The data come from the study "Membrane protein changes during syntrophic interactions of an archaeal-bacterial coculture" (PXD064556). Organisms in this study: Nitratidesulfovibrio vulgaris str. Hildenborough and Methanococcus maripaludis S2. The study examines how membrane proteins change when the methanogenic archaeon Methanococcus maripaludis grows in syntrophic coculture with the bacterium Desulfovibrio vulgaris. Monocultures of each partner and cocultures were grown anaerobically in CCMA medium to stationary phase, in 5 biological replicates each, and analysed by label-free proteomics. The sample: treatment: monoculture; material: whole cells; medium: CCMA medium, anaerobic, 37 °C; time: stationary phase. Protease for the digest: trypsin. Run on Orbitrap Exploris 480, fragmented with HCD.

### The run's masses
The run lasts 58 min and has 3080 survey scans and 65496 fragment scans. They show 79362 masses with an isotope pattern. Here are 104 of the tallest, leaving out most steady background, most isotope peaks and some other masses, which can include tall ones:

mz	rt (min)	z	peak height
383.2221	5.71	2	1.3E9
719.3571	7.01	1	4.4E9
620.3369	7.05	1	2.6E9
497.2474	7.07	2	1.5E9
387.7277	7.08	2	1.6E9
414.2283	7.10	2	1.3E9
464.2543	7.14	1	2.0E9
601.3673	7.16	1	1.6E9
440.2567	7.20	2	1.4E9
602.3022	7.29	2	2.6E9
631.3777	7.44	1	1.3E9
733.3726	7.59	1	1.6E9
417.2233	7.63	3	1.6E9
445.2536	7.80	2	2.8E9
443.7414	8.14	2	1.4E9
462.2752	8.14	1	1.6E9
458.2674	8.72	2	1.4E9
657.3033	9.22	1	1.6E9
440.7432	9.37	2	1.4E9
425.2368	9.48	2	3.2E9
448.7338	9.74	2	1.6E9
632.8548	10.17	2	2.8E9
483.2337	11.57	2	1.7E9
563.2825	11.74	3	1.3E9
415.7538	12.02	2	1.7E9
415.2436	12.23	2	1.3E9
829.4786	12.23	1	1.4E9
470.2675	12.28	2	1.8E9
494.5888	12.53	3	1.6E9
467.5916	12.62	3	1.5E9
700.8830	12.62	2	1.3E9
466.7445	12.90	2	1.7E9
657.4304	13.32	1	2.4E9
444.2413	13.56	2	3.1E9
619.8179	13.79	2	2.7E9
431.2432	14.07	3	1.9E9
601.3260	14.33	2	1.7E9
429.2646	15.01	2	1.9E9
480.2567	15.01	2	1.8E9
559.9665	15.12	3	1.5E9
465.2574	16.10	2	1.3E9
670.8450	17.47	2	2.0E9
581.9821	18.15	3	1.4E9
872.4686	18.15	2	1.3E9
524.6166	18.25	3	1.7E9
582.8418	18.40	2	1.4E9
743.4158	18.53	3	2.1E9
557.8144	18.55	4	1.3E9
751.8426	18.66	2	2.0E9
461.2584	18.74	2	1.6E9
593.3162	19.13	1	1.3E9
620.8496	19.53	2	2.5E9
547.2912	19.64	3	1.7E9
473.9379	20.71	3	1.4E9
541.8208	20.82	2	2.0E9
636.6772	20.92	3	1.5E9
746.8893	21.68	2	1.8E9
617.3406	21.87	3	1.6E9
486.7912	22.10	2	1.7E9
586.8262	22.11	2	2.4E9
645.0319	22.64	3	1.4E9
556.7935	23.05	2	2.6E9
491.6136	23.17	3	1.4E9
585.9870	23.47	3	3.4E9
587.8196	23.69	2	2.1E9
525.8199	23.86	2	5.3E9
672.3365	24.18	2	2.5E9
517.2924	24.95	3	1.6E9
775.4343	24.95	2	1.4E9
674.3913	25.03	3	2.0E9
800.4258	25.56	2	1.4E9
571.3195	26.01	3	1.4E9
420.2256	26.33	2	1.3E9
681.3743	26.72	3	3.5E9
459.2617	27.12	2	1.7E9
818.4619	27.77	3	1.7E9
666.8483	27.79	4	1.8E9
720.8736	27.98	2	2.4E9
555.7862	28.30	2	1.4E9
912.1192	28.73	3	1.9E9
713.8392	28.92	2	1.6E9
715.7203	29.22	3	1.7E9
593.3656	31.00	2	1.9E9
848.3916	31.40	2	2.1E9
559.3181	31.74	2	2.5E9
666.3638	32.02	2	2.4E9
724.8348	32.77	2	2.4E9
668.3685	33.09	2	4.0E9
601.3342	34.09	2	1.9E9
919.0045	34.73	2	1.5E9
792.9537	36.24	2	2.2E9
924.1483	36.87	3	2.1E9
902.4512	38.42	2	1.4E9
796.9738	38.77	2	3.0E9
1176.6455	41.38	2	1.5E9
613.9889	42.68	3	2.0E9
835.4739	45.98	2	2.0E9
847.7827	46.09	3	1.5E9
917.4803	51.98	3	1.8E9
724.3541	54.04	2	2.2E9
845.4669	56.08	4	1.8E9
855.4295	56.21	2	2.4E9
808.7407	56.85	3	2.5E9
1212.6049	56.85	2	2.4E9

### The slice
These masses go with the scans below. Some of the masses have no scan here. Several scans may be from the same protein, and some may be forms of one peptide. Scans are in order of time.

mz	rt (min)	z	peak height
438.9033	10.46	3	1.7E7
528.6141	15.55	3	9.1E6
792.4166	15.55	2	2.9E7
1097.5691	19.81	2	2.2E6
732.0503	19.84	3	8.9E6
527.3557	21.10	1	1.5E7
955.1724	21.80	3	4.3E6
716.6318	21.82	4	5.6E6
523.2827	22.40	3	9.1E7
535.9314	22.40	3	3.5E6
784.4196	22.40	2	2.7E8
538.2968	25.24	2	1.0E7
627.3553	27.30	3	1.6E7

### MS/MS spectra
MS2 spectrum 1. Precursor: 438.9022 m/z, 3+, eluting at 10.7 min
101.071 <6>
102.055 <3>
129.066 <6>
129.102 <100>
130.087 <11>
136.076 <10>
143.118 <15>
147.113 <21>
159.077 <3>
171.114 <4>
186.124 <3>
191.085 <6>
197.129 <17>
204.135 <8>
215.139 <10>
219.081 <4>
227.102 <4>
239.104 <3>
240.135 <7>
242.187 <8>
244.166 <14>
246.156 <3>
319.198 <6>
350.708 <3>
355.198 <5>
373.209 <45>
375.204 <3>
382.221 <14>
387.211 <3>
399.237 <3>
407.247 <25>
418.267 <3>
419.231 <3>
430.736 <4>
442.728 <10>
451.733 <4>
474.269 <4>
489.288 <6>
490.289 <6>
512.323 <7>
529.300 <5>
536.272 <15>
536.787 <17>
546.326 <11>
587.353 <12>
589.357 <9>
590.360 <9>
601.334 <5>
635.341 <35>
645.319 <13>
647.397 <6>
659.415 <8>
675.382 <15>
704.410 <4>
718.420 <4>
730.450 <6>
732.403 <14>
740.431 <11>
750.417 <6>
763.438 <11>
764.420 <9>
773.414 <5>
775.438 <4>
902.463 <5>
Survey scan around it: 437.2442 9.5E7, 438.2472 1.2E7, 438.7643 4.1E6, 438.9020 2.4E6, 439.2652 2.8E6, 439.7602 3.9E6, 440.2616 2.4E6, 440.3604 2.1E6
Matched peaks: y1 +K = 147.113, y2 +P = 244.166, y3 +E = 373.209, y6 +GSQ = 645.319, y7 +K = 773.414, y7++ = 387.211, y8 +E = 902.463, y8++ = 451.733, y10++ +GI = 536.787, b10++ = 536.272, y1-H2O = 129.102, y1-NH3 = 130.087, y3-H2O = 355.198, y8-H2O++ = 442.728, a1 = 102.055, a2 = 215.139, immonium Q = 101.071
Top hit: EIGIEKGSQEPK
P(correct): 0.75
Other possibilities: ELGIEKGSQEPK (prob. 0.25)
Source protein: Large ribosomal subunit protein uL11 (rpl11, P62445)

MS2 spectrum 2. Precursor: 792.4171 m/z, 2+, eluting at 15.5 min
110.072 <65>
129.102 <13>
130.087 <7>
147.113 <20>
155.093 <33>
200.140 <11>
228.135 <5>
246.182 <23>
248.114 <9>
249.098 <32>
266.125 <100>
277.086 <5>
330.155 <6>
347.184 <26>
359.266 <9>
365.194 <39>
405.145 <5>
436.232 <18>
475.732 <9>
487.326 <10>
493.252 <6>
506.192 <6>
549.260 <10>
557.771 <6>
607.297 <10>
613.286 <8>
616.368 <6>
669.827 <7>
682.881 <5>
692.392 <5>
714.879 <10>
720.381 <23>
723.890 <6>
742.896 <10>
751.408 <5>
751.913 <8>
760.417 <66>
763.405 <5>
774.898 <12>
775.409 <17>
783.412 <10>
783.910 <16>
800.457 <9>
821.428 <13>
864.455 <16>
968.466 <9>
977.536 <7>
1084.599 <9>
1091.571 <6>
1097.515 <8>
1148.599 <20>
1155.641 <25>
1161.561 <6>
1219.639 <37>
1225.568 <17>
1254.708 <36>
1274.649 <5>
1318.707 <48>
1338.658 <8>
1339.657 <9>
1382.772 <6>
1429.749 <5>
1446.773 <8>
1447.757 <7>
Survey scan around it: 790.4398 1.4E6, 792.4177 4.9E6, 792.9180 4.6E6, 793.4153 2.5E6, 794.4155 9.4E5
Matched peaks: y1 +K = 147.113, y2 +V = 246.182, y3 +I = 359.266, y4 +Q = 487.326, y5 +E = 616.368, y6 +M(ox) = 763.405, y7 +T = 864.455, y8 +I = 977.536, y9 +N = 1091.571, y10 +G = 1148.599, y11 +A = 1219.639, y12 +V = 1318.707, y13 +Q = 1446.773, y13++ = 723.890, b2 +HQ = 266.125, b3 +V = 365.194, b4 +A = 436.232, b5 +G = 493.252, b6 +N = 607.297, b7 +I = 720.381, b8 +T = 821.428, b9 +M(ox) = 968.466, b10 +E = 1097.515, b10++ = 549.260, b11 +Q = 1225.568, b11++ = 613.286, b12 +I = 1338.658, b12++ = 669.827, y1-H2O = 129.102, y1-NH3 = 130.087, y7-CH4SO = 800.457, y10-CH4SO = 1084.599, y11-CH4SO = 1155.641, y12-CH4SO = 1254.708, y13-CH4SO = 1382.772, y13-NH3 = 1429.749, y13-H2O++ = 714.879, b2-H2O = 248.114, b2-NH3 = 249.098, b3-H2O = 347.184, b9-H2O++ = 475.732, b11-CH4SO = 1161.561, b12-CH4SO = 1274.649, parent-CH4SO++ = 760.417, parent-H2O++ = 783.412, parent-NH3++ = 783.910, int(QV-CO) = 200.140, int(QV) = 228.135, int(M(ox)E) = 277.086, int(M(ox)EQ) = 405.145, int(TM(ox)EQ) = 506.192, immonium H = 110.072, b12 M+1 = 1339.657
Top hit: HQVAGNITM(ox)EQIVK
P(correct): 0.99
Source protein: Large ribosomal subunit protein uL11 (rpl11, P62445)

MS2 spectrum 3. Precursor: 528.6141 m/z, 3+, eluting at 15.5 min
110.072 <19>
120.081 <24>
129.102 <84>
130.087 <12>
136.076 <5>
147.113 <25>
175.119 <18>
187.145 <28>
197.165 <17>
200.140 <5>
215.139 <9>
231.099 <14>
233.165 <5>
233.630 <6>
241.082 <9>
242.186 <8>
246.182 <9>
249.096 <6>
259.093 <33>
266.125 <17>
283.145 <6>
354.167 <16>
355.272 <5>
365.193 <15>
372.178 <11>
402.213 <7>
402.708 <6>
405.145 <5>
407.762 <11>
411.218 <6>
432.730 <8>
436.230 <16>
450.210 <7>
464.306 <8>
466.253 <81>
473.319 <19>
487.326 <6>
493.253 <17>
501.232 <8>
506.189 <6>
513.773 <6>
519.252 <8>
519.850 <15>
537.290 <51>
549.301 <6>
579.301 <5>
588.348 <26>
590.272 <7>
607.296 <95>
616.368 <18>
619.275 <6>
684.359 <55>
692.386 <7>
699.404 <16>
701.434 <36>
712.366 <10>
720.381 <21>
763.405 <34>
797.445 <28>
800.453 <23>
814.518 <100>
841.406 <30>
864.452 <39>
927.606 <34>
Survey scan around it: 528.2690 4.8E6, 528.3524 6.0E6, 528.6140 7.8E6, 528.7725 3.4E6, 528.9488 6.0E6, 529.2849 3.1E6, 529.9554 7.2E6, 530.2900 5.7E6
Same neutral mass as scan 2, at another charge and at about the same time. Shared peaks include scan 2's b6, b7, y1, y2, y4, y5, y6 and y7.
Matched peaks: y1 +K = 147.113, y2 +V = 246.182, y4 +QI = 487.326, y5 +E = 616.368, y6 +M(ox) = 763.405, y7 +T = 864.452, y7++ = 432.730, b2 +HQ = 266.125, b3 +V = 365.193, b4 +A = 436.230, b5 +G = 493.253, b6 +N = 607.296, b7 +I = 720.381, b8++ +T = 411.218, y1-H2O = 129.102, y1-NH3 = 130.087, y6-CH4SO = 699.404, y7-CH4SO = 800.453, y9-H2O++ = 537.290, b2-NH3 = 249.096, b6-NH3 = 590.272, b8-H2O++ = 402.213, b8-NH3++ = 402.708, a6 = 579.301, a7 = 692.386, int(M(ox)EQ) = 405.145, int(TM(ox)EQ) = 506.189, immonium H = 110.072
Top hit: HQVAGNITM(ox)EQIVK
P(correct): 0.99
Source protein: Large ribosomal subunit protein uL11 (rpl11, P62445)
Likely interfering peptide: EELFAPGHR, charge 2, m/z 528.27; its peaks: y1 = 175.119, b2 = 259.093, b3 = 372.178, y4 = 466.253, y6 = 684.359, y7 = 797.445

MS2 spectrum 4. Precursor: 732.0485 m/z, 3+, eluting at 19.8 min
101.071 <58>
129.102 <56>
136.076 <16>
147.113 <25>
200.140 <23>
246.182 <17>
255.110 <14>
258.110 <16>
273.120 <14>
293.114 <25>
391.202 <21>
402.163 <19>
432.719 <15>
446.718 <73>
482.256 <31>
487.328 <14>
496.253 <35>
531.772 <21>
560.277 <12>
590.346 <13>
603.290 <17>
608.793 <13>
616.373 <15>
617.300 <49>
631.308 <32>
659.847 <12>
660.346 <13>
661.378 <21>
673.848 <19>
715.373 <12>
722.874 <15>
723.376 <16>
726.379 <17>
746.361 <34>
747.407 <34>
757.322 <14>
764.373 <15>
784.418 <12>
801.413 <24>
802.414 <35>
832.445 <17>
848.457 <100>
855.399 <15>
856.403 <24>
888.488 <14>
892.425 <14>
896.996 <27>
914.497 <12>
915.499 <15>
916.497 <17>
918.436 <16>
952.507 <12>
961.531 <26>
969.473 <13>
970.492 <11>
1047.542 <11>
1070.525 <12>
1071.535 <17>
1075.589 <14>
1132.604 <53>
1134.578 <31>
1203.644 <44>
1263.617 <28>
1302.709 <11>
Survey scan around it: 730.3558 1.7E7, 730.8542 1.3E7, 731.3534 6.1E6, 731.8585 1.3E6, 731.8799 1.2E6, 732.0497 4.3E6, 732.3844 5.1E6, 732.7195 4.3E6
Relative to scan 3, this peptide measures about 610.30 Da heavier. Recurring here: that scan's y1, y2, y4 and y5.
Matched peaks: y1 +K = 147.113, y2 +V = 246.182, y4 +QI = 487.328, y5 +E = 616.373, y6 +M = 747.407, y7 +T = 848.457, y8 +I = 961.531, y9 +N = 1075.589, y10 +G = 1132.604, y11 +A = 1203.644, y12 +V = 1302.709, y14++ +HQ = 784.418, y16++ +PK = 896.996, b3 +GSQ = 273.120, b4 +E = 402.163, b7 +PKH = 764.373, b8 +Q = 892.425, b8++ = 446.718, b9++ +V = 496.253, b10++ +A = 531.772, b11++ +G = 560.277, b12++ +N = 617.300, b13++ +I = 673.848, b17++ = 918.436, y1-H2O = 129.102, y16-NH3++ = 888.488, y17-H2O++ = 952.507, b3-H2O = 255.110, b7-H2O = 746.361, b12-NH3++ = 608.793, b14-H2O++ = 715.373, parent-NH3+++ = 726.379, int(QE) = 258.110, int(PKHQV) = 590.346, int(PKHQVA) = 661.378, immonium Q = 101.071
Top hit: GSQEPKHQVAGNITMEQIVK
P(correct): 0.99
Source protein: Large ribosomal subunit protein uL11 (rpl11, P62445)

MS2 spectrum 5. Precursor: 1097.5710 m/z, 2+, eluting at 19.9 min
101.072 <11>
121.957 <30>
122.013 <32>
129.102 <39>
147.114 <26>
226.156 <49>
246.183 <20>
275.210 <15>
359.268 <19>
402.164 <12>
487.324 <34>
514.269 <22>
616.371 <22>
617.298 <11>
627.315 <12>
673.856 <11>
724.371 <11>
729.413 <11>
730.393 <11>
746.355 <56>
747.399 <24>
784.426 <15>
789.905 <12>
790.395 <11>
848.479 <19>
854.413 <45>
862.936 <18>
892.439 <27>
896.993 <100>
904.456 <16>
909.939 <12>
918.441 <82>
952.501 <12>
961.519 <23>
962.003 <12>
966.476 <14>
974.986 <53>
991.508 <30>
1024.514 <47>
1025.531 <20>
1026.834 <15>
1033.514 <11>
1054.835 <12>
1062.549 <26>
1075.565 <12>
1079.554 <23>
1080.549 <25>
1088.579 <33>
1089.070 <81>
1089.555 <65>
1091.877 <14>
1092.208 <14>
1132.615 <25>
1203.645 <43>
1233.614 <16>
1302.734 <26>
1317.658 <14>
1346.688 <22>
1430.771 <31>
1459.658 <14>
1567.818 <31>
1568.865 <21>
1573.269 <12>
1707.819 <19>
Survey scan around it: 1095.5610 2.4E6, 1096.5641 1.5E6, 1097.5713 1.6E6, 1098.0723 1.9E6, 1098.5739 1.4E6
Same neutral mass as scan 4, in a different charge state and at about the same time. The peaks in common include that scan's y5, y6, y9, y10, y11, y12, y14++ and y16++.
Matched peaks: y1 +K = 147.114, y2 +V = 246.183, y3 +I = 359.268, y4 +Q = 487.324, y5 +E = 616.371, y6 +M = 747.399, y9 +NIT = 1075.565, y10 +G = 1132.615, y11 +A = 1203.645, y12 +V = 1302.734, y13 +Q = 1430.771, y14 +H = 1567.818, y14++ = 784.426, y15++ +K = 848.479, y16++ +P = 896.993, y17++ +E = 961.519, y18++ +Q = 1025.531, b4 = 402.164, b6 +PK = 627.315, b8 +HQ = 892.439, b9 +V = 991.508, b10 +A = 1062.549, b12 +GN = 1233.614, b12++ = 617.298, b13 +I = 1346.688, b13++ = 673.856, b14++ +T = 724.371, b15++ +M = 789.905, b16 +E = 1707.819, b16++ = 854.413, b17++ +Q = 918.441, b18++ +I = 974.986, b19++ +V = 1024.514, y1-H2O = 129.102, y6-H2O = 729.413, y6-NH3 = 730.393, y17-H2O++ = 952.501, b7-H2O = 746.355, b17-NH3++ = 909.939, b18-NH3++ = 966.476, parent-H2O++ = 1088.579, parent-NH3++ = 1089.070, int(PK) = 226.156, immonium Q = 101.072
Top hit: GSQEPKHQVAGNITMEQIVK
P(correct): 0.99
Source protein: Large ribosomal subunit protein uL11 (rpl11, P62445)

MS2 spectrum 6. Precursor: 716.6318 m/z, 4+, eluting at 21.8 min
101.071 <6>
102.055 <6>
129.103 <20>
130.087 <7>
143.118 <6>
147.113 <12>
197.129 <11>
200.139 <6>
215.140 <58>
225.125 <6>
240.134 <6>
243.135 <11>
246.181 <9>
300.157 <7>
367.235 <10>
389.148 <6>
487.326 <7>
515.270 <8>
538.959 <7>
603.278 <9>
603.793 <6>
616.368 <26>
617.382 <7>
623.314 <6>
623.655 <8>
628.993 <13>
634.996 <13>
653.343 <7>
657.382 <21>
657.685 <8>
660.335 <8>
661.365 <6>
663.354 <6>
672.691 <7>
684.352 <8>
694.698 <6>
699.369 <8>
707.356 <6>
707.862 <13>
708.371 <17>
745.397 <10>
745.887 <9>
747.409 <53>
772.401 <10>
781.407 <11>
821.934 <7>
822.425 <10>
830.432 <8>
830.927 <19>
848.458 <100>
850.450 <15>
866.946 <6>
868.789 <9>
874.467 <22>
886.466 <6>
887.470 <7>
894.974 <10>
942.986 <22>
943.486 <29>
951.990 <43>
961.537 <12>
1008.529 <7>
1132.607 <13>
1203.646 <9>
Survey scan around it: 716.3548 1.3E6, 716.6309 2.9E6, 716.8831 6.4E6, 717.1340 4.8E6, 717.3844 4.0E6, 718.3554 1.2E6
Against scan 5, the neutral mass is about 669.37 Da heavier. The peaks in common include scan 5's y1, y2, y4, y5, y6, y10 and y11. Shifted by that mass, divided by the ion's charge: scan 5's b12++ to 951.990 (b18++ here), b13++ to 1008.529 (b19++ here).
Matched peaks: y1 +K = 147.113, y2 +V = 246.181, y4 +QI = 487.326, y5 +E = 616.368, y6 +M = 747.409, y7 +T = 848.458, y8 +I = 961.537, y10 +GN = 1132.607, y11 +A = 1203.646, y24+++ = 874.467, b2 +EI = 243.135, b3 +G = 300.157, b14++ = 781.407, b17++ +VAG = 894.974, b18++ +N = 951.990, b18+++ = 634.996, b19++ +I = 1008.529, b19+++ = 672.691, y1-H2O = 129.103, y1-NH3 = 130.087, b2-H2O = 225.125, b13-H2O++ = 708.371, b14-H2O++ = 772.401, b15-H2O++ = 821.934, b15-NH3++ = 822.425, b18-H2O++ = 942.986, b18-NH3++ = 943.486, a1 = 102.055, a2 = 215.140, int(MEQ) = 389.148, immonium Q = 101.071
Top hit: EIGIEKGSQEPKHQVAGNITMEQIVK
P(correct): 0.99
Source protein: Large ribosomal subunit protein uL11 (rpl11, P62445)

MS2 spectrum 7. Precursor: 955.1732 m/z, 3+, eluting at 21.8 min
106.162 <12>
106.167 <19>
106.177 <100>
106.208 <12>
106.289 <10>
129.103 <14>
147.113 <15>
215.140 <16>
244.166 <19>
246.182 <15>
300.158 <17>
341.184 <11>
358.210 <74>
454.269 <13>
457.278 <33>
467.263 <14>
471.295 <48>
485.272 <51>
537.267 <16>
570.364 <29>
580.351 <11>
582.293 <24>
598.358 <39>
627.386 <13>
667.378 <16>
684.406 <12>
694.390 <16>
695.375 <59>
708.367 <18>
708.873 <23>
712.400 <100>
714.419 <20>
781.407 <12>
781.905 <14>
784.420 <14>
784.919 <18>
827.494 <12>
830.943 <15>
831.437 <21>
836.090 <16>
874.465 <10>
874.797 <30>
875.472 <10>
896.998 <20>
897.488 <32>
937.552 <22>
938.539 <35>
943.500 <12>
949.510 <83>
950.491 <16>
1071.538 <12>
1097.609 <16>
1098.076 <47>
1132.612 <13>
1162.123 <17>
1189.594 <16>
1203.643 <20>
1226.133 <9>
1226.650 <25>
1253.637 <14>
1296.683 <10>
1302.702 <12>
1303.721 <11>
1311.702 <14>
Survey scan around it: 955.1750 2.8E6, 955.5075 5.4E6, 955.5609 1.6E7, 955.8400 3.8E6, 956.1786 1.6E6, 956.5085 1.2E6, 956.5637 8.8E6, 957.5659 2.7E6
The same neutral mass as scan 6, at another charge and at about the same time. The peaks in common include that scan's b3, b14++, y1, y2, y10, y11 and y24+++.
Matched peaks: y1 +K = 147.113, y2 +V = 246.182, y4++ +QI = 244.166, y10 = 1132.612, y11 +A = 1203.643, y12 +V = 1302.702, y14++ +HQ = 784.420, y16++ +PK = 896.998, y22++ = 1226.133, y24+++ +GI = 874.465, b3 +EIG = 300.158, b10 = 1071.538, b12 +PK = 1296.683, b14++ +HQ = 781.407, b15++ +V = 830.943, y1-H2O = 129.103, y5-H2O = 598.358, y7-NH3 = 831.437, b13-H2O++ = 708.367, b13-NH3++ = 708.873, a2 = 215.140, parent-NH3+++ = 949.510, b14++ M+1 = 781.905, y14++ M+1 = 784.919
Top hit: EIGIEKGSQEPKHQVAGNITMEQIVK
P(correct): 0.90
Source protein: Large ribosomal subunit protein uL11 (rpl11, P62445)

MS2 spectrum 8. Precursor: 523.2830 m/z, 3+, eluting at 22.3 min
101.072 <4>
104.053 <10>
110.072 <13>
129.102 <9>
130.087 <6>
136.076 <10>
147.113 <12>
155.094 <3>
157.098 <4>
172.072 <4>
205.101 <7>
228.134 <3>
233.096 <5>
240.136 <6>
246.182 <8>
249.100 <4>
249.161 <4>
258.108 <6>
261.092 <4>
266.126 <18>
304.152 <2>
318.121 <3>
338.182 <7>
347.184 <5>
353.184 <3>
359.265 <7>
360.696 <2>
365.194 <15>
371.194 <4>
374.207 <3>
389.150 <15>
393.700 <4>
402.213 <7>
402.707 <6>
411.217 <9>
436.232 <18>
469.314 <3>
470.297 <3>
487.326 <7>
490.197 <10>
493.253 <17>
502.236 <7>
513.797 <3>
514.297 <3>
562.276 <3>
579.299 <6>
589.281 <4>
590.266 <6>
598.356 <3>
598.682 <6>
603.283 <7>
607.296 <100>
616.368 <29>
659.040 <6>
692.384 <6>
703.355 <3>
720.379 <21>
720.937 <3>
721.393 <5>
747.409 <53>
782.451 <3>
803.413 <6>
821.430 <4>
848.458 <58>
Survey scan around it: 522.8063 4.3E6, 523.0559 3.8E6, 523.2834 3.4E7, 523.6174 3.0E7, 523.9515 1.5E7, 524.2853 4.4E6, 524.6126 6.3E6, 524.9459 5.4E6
Relative to scan 2, the neutral mass is about 15.99 Da lighter. Shared peaks include that scan's b6, b7, b8, y1, y2, y3, y4 and y5. Shifted by that mass: scan 2's y6 to 747.409, y7 to 848.458.
Matched peaks: y1 +K = 147.113, y2 +V = 246.182, y3 +I = 359.265, y4 +Q = 487.326, y5 +E = 616.368, y6 +M = 747.409, y6++ = 374.207, y7 +T = 848.458, b2 +HQ = 266.126, b3 +V = 365.194, b4 +A = 436.232, b5 +G = 493.253, b6 +N = 607.296, b6++ = 304.152, b7 +I = 720.379, b7++ = 360.696, b8 +T = 821.430, b8++ = 411.217, y1-H2O = 129.102, y1-NH3 = 130.087, y4-H2O = 469.314, y4-NH3 = 470.297, y5-H2O = 598.356, b2-NH3 = 249.100, b3-H2O = 347.184, b6-H2O = 589.281, b6-NH3 = 590.266, b7-NH3 = 703.355, b8-H2O = 803.413, b8-H2O++ = 402.213, b8-NH3++ = 402.707, a6 = 579.299, a7 = 692.384, int(GN) = 172.072, int(TM-CO) = 205.101, int(QV) = 228.134, int(TM) = 233.096, int(EQ) = 258.108, int(ME) = 261.092, int(EQI-H2O) = 353.184, int(EQI) = 371.194, int(MEQ) = 389.150, int(TMEQ) = 490.197, int(MEQI) = 502.236, immonium Q = 101.072, immonium M = 104.053, immonium H = 110.072
Top hit: HQVAGNITMEQIVK
P(correct): 0.99
Source protein: Large ribosomal subunit protein uL11 (rpl11, P62445)

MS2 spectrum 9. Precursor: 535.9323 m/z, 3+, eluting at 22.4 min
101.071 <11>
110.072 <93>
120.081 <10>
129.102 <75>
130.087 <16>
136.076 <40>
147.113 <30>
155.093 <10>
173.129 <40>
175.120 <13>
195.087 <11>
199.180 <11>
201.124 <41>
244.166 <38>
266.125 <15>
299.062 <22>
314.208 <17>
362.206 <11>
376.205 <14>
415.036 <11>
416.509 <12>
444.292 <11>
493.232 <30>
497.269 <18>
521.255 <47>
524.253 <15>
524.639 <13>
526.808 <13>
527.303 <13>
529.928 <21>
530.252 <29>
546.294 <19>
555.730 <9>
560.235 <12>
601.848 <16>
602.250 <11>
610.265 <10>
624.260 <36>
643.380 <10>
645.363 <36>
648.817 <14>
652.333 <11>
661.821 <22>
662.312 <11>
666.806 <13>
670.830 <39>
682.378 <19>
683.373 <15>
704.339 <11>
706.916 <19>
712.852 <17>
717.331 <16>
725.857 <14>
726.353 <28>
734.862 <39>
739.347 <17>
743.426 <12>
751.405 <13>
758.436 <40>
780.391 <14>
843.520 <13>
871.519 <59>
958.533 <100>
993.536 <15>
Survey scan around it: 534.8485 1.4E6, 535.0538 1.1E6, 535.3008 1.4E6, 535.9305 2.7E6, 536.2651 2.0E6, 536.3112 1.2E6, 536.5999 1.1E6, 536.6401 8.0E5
Matched peaks: nothing assigned
Top hit: no reliable match

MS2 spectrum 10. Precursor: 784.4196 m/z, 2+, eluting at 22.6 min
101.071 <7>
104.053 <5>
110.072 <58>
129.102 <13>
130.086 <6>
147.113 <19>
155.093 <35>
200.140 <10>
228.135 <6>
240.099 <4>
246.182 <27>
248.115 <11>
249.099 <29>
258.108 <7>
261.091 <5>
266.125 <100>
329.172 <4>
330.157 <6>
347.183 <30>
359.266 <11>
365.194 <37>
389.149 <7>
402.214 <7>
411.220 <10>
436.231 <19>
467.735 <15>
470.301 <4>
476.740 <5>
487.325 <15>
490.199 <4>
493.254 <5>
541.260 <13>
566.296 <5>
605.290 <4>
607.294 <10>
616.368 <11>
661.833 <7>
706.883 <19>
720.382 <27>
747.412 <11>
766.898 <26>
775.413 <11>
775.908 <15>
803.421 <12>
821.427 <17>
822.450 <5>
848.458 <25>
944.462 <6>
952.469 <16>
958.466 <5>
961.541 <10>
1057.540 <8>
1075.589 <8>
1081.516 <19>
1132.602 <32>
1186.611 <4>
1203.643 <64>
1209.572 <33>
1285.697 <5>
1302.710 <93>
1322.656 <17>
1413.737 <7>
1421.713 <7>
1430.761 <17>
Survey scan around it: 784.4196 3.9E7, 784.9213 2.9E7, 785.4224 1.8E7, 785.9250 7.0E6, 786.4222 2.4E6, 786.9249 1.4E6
The same neutral mass as scan 8, at another charge and at about the same time. The peaks in common include scan 8's b8++, y1, y2, y3, y4, y5, y6 and y7.
Matched peaks: y1 +K = 147.113, y2 +V = 246.182, y3 +I = 359.266, y4 +Q = 487.325, y5 +E = 616.368, y6 +M = 747.412, y7 +T = 848.458, y8 +I = 961.541, y9 +N = 1075.589, y10 +G = 1132.602, y11 +A = 1203.643, y12 +V = 1302.710, y13 +Q = 1430.761, b2 +HQ = 266.125, b3 +V = 365.194, b4 +A = 436.231, b5 +G = 493.254, b6 +N = 607.294, b7 +I = 720.382, b8 +T = 821.427, b8++ = 411.220, b9 +M = 952.469, b9++ = 476.740, b10 +E = 1081.516, b10++ = 541.260, b11 +Q = 1209.572, b11++ = 605.290, b12 +I = 1322.656, b12++ = 661.833, b13 +V = 1421.713, y1-H2O = 129.102, y1-NH3 = 130.086, y4-NH3 = 470.301, y11-NH3 = 1186.611, y12-NH3 = 1285.697, y13-NH3 = 1413.737, y13-H2O++ = 706.883, b2-H2O = 248.115, b2-NH3 = 249.099, b3-H2O = 347.183, b8-H2O = 803.421, b8-H2O++ = 402.214, b9-H2O++ = 467.735, parent-H2O++ = 775.413, parent-NH3++ = 775.908, int(QV-CO) = 200.140, int(QV) = 228.135, int(EQ-H2O) = 240.099, int(EQ) = 258.108, int(ME) = 261.091, int(MEQ) = 389.149, int(TMEQ) = 490.199, immonium Q = 101.071, immonium M = 104.053, immonium H = 110.072
Top hit: HQVAGNITMEQIVK
P(correct): 0.99
Source protein: Large ribosomal subunit protein uL11 (rpl11, P62445)

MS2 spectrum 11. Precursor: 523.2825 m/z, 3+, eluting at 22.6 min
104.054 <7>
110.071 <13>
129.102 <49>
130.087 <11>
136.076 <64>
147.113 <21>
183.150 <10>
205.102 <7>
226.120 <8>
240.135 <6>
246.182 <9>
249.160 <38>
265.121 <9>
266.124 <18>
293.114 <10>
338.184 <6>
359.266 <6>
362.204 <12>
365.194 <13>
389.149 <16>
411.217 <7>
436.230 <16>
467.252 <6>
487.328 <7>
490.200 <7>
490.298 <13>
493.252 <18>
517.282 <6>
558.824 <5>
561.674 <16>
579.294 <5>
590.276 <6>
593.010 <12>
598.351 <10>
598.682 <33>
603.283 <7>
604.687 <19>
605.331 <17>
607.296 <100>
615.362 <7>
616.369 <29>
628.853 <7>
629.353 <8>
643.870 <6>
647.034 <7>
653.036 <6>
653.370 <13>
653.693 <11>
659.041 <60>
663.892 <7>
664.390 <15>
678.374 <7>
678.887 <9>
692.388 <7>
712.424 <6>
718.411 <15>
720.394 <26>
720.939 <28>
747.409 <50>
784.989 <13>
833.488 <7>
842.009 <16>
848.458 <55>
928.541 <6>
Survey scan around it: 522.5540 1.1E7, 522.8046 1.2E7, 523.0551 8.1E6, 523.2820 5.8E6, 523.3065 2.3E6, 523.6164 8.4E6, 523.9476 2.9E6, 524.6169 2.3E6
The same neutral mass as scan 10, at another charge and at about the same time. Recurring here: scan 10's b8++, y1, y2, y3, y4, y5, y6 and y7.
Matched peaks: y1 +K = 147.113, y2 +V = 246.182, y3 +I = 359.266, y4 +Q = 487.328, y5 +E = 616.369, y6 +M = 747.409, y7 +T = 848.458, b2 +HQ = 266.124, b3 +V = 365.194, b4 +A = 436.230, b5 +G = 493.252, b6 +N = 607.296, b8++ +IT = 411.217, y1-H2O = 129.102, y1-NH3 = 130.087, y5-H2O = 598.351, b6-NH3 = 590.276, parent-H2O+++ = 517.282, int(MEQ) = 389.149, int(TMEQ) = 490.200, immonium M = 104.054, immonium H = 110.071
Top hit: HQVAGNITMEQIVK
P(correct): 0.99
Source protein: Large ribosomal subunit protein uL11 (rpl11, P62445)

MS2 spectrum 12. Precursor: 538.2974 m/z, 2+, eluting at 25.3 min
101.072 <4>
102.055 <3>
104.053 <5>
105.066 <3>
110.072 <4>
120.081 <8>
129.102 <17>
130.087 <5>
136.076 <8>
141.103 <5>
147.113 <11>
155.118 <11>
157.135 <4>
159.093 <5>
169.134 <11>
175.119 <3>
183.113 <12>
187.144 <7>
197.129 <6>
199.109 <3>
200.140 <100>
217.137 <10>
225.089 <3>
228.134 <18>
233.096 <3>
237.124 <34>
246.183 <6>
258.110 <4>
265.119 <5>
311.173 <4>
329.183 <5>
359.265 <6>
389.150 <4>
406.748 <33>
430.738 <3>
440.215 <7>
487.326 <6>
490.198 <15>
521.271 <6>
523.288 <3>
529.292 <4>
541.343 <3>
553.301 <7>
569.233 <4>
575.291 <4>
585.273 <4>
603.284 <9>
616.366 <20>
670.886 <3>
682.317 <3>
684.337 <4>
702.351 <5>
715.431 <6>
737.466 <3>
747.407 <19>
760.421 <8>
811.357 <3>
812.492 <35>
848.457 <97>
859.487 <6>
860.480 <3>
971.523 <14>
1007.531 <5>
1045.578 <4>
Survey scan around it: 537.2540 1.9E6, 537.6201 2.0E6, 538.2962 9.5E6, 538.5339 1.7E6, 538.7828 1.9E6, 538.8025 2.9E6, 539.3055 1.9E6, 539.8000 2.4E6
Compared with scan 10, the neutral mass is about 492.24 Da lighter. Shared peaks include that scan's y1, y2, y3, y4, y5, y6 and y7. Shifted by that mass: that scan's b7 to 228.134 (b2 here), b8 to 329.183 (b3 here).
Matched peaks: y1 +K = 147.113, y2 +V = 246.183, y3 +I = 359.265, y4 +Q = 487.326, y5 +E = 616.366, y6 +M = 747.407, y7 +T = 848.457, b2 +NI = 228.134, b3 +T = 329.183, y1-H2O = 129.102, y1-NH3 = 130.087, b3-H2O = 311.173, a2 = 200.140, parent-H2O++ = 529.292, int(TM) = 233.096, int(EQ) = 258.110, int(MEQ) = 389.150, int(TMEQ) = 490.198, immonium Q = 101.072, immonium E = 102.055, immonium M = 104.053
Top hit: NITMEQIVK
P(correct): 0.99
Source protein: Large ribosomal subunit protein uL11 (rpl11, P62445)

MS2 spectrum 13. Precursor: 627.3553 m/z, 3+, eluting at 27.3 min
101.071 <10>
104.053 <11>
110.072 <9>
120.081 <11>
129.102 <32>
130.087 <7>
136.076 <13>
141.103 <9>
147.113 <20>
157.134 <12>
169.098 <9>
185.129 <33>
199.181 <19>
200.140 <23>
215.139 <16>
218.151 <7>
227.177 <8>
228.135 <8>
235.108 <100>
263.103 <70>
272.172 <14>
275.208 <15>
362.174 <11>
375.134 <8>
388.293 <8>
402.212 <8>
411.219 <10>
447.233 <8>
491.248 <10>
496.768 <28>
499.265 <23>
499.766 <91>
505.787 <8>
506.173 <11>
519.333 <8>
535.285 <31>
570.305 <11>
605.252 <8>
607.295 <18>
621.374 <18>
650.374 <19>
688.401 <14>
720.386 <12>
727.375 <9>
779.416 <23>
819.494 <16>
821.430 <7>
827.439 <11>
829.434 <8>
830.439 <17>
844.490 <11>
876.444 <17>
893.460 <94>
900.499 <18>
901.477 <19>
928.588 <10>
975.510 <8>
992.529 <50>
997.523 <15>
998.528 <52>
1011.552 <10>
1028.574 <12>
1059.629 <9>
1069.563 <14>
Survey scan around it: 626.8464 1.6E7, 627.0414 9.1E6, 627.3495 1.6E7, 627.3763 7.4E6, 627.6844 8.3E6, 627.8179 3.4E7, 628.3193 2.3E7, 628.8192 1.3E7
Against scan 8, this peptide measures about 312.22 Da heavier. The peaks in common include scan 8's b6, b7, b8, b8++ and y1. Moved by the same mass: scan 8's y5 to 928.588 (y8 here), y6 to 1059.629 (y9 here).
Matched peaks: y1 +K = 147.113, y2 +A = 218.151, y8 = 928.588, y9 +M = 1059.629, b6 = 607.295, b7 +I = 720.386, b8 +T = 821.430, b8++ = 411.219, y1-H2O = 129.102, y1-NH3 = 130.087, y2-H2O = 200.140, b8-H2O++ = 402.212, immonium Q = 101.071, immonium M = 104.053, immonium H = 110.072
Top hit: HQVAGNITMEQIVKIAK
P(correct): 0.90
Source protein: Large ribosomal subunit protein uL11 (rpl11, P62445)
Likely interfering peptide: DFVNEMMIKK, charge 2, m/z 627.82; its peaks: b2 = 263.103, y2 = 275.208, b3 = 362.174, y3 = 388.293, y4 = 519.333, y5 = 650.374, y6 = 779.416, y7 = 893.460, y8 = 992.529

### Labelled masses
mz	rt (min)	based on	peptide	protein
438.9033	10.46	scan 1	EIGIEKGSQEPK (I or L uncertain)	rpl11
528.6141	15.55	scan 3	HQVAGNITM(ox)EQIVK	rpl11
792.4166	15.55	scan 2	HQVAGNITM(ox)EQIVK	rpl11
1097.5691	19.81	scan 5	GSQEPKHQVAGNITMEQIVK	rpl11
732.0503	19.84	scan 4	GSQEPKHQVAGNITMEQIVK	rpl11
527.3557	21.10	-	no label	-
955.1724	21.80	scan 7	EIGIEKGSQEPKHQVAGNITMEQIVK	rpl11
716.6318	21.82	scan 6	EIGIEKGSQEPKHQVAGNITMEQIVK	rpl11
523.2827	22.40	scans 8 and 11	HQVAGNITMEQIVK	rpl11
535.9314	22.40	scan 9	no label	-
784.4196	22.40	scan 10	HQVAGNITMEQIVK	rpl11
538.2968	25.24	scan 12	NITMEQIVK	rpl11
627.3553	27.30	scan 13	HQVAGNITMEQIVKIAK	rpl11

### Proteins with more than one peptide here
- Scans 1, 2, 3, 4, 5, 6, 7, 8, 10, 11, 12 and 13: 6 peptides of Large ribosomal subunit protein uL11 (rpl11, P62445). These scans cover residues 80-108 of its 159 residues.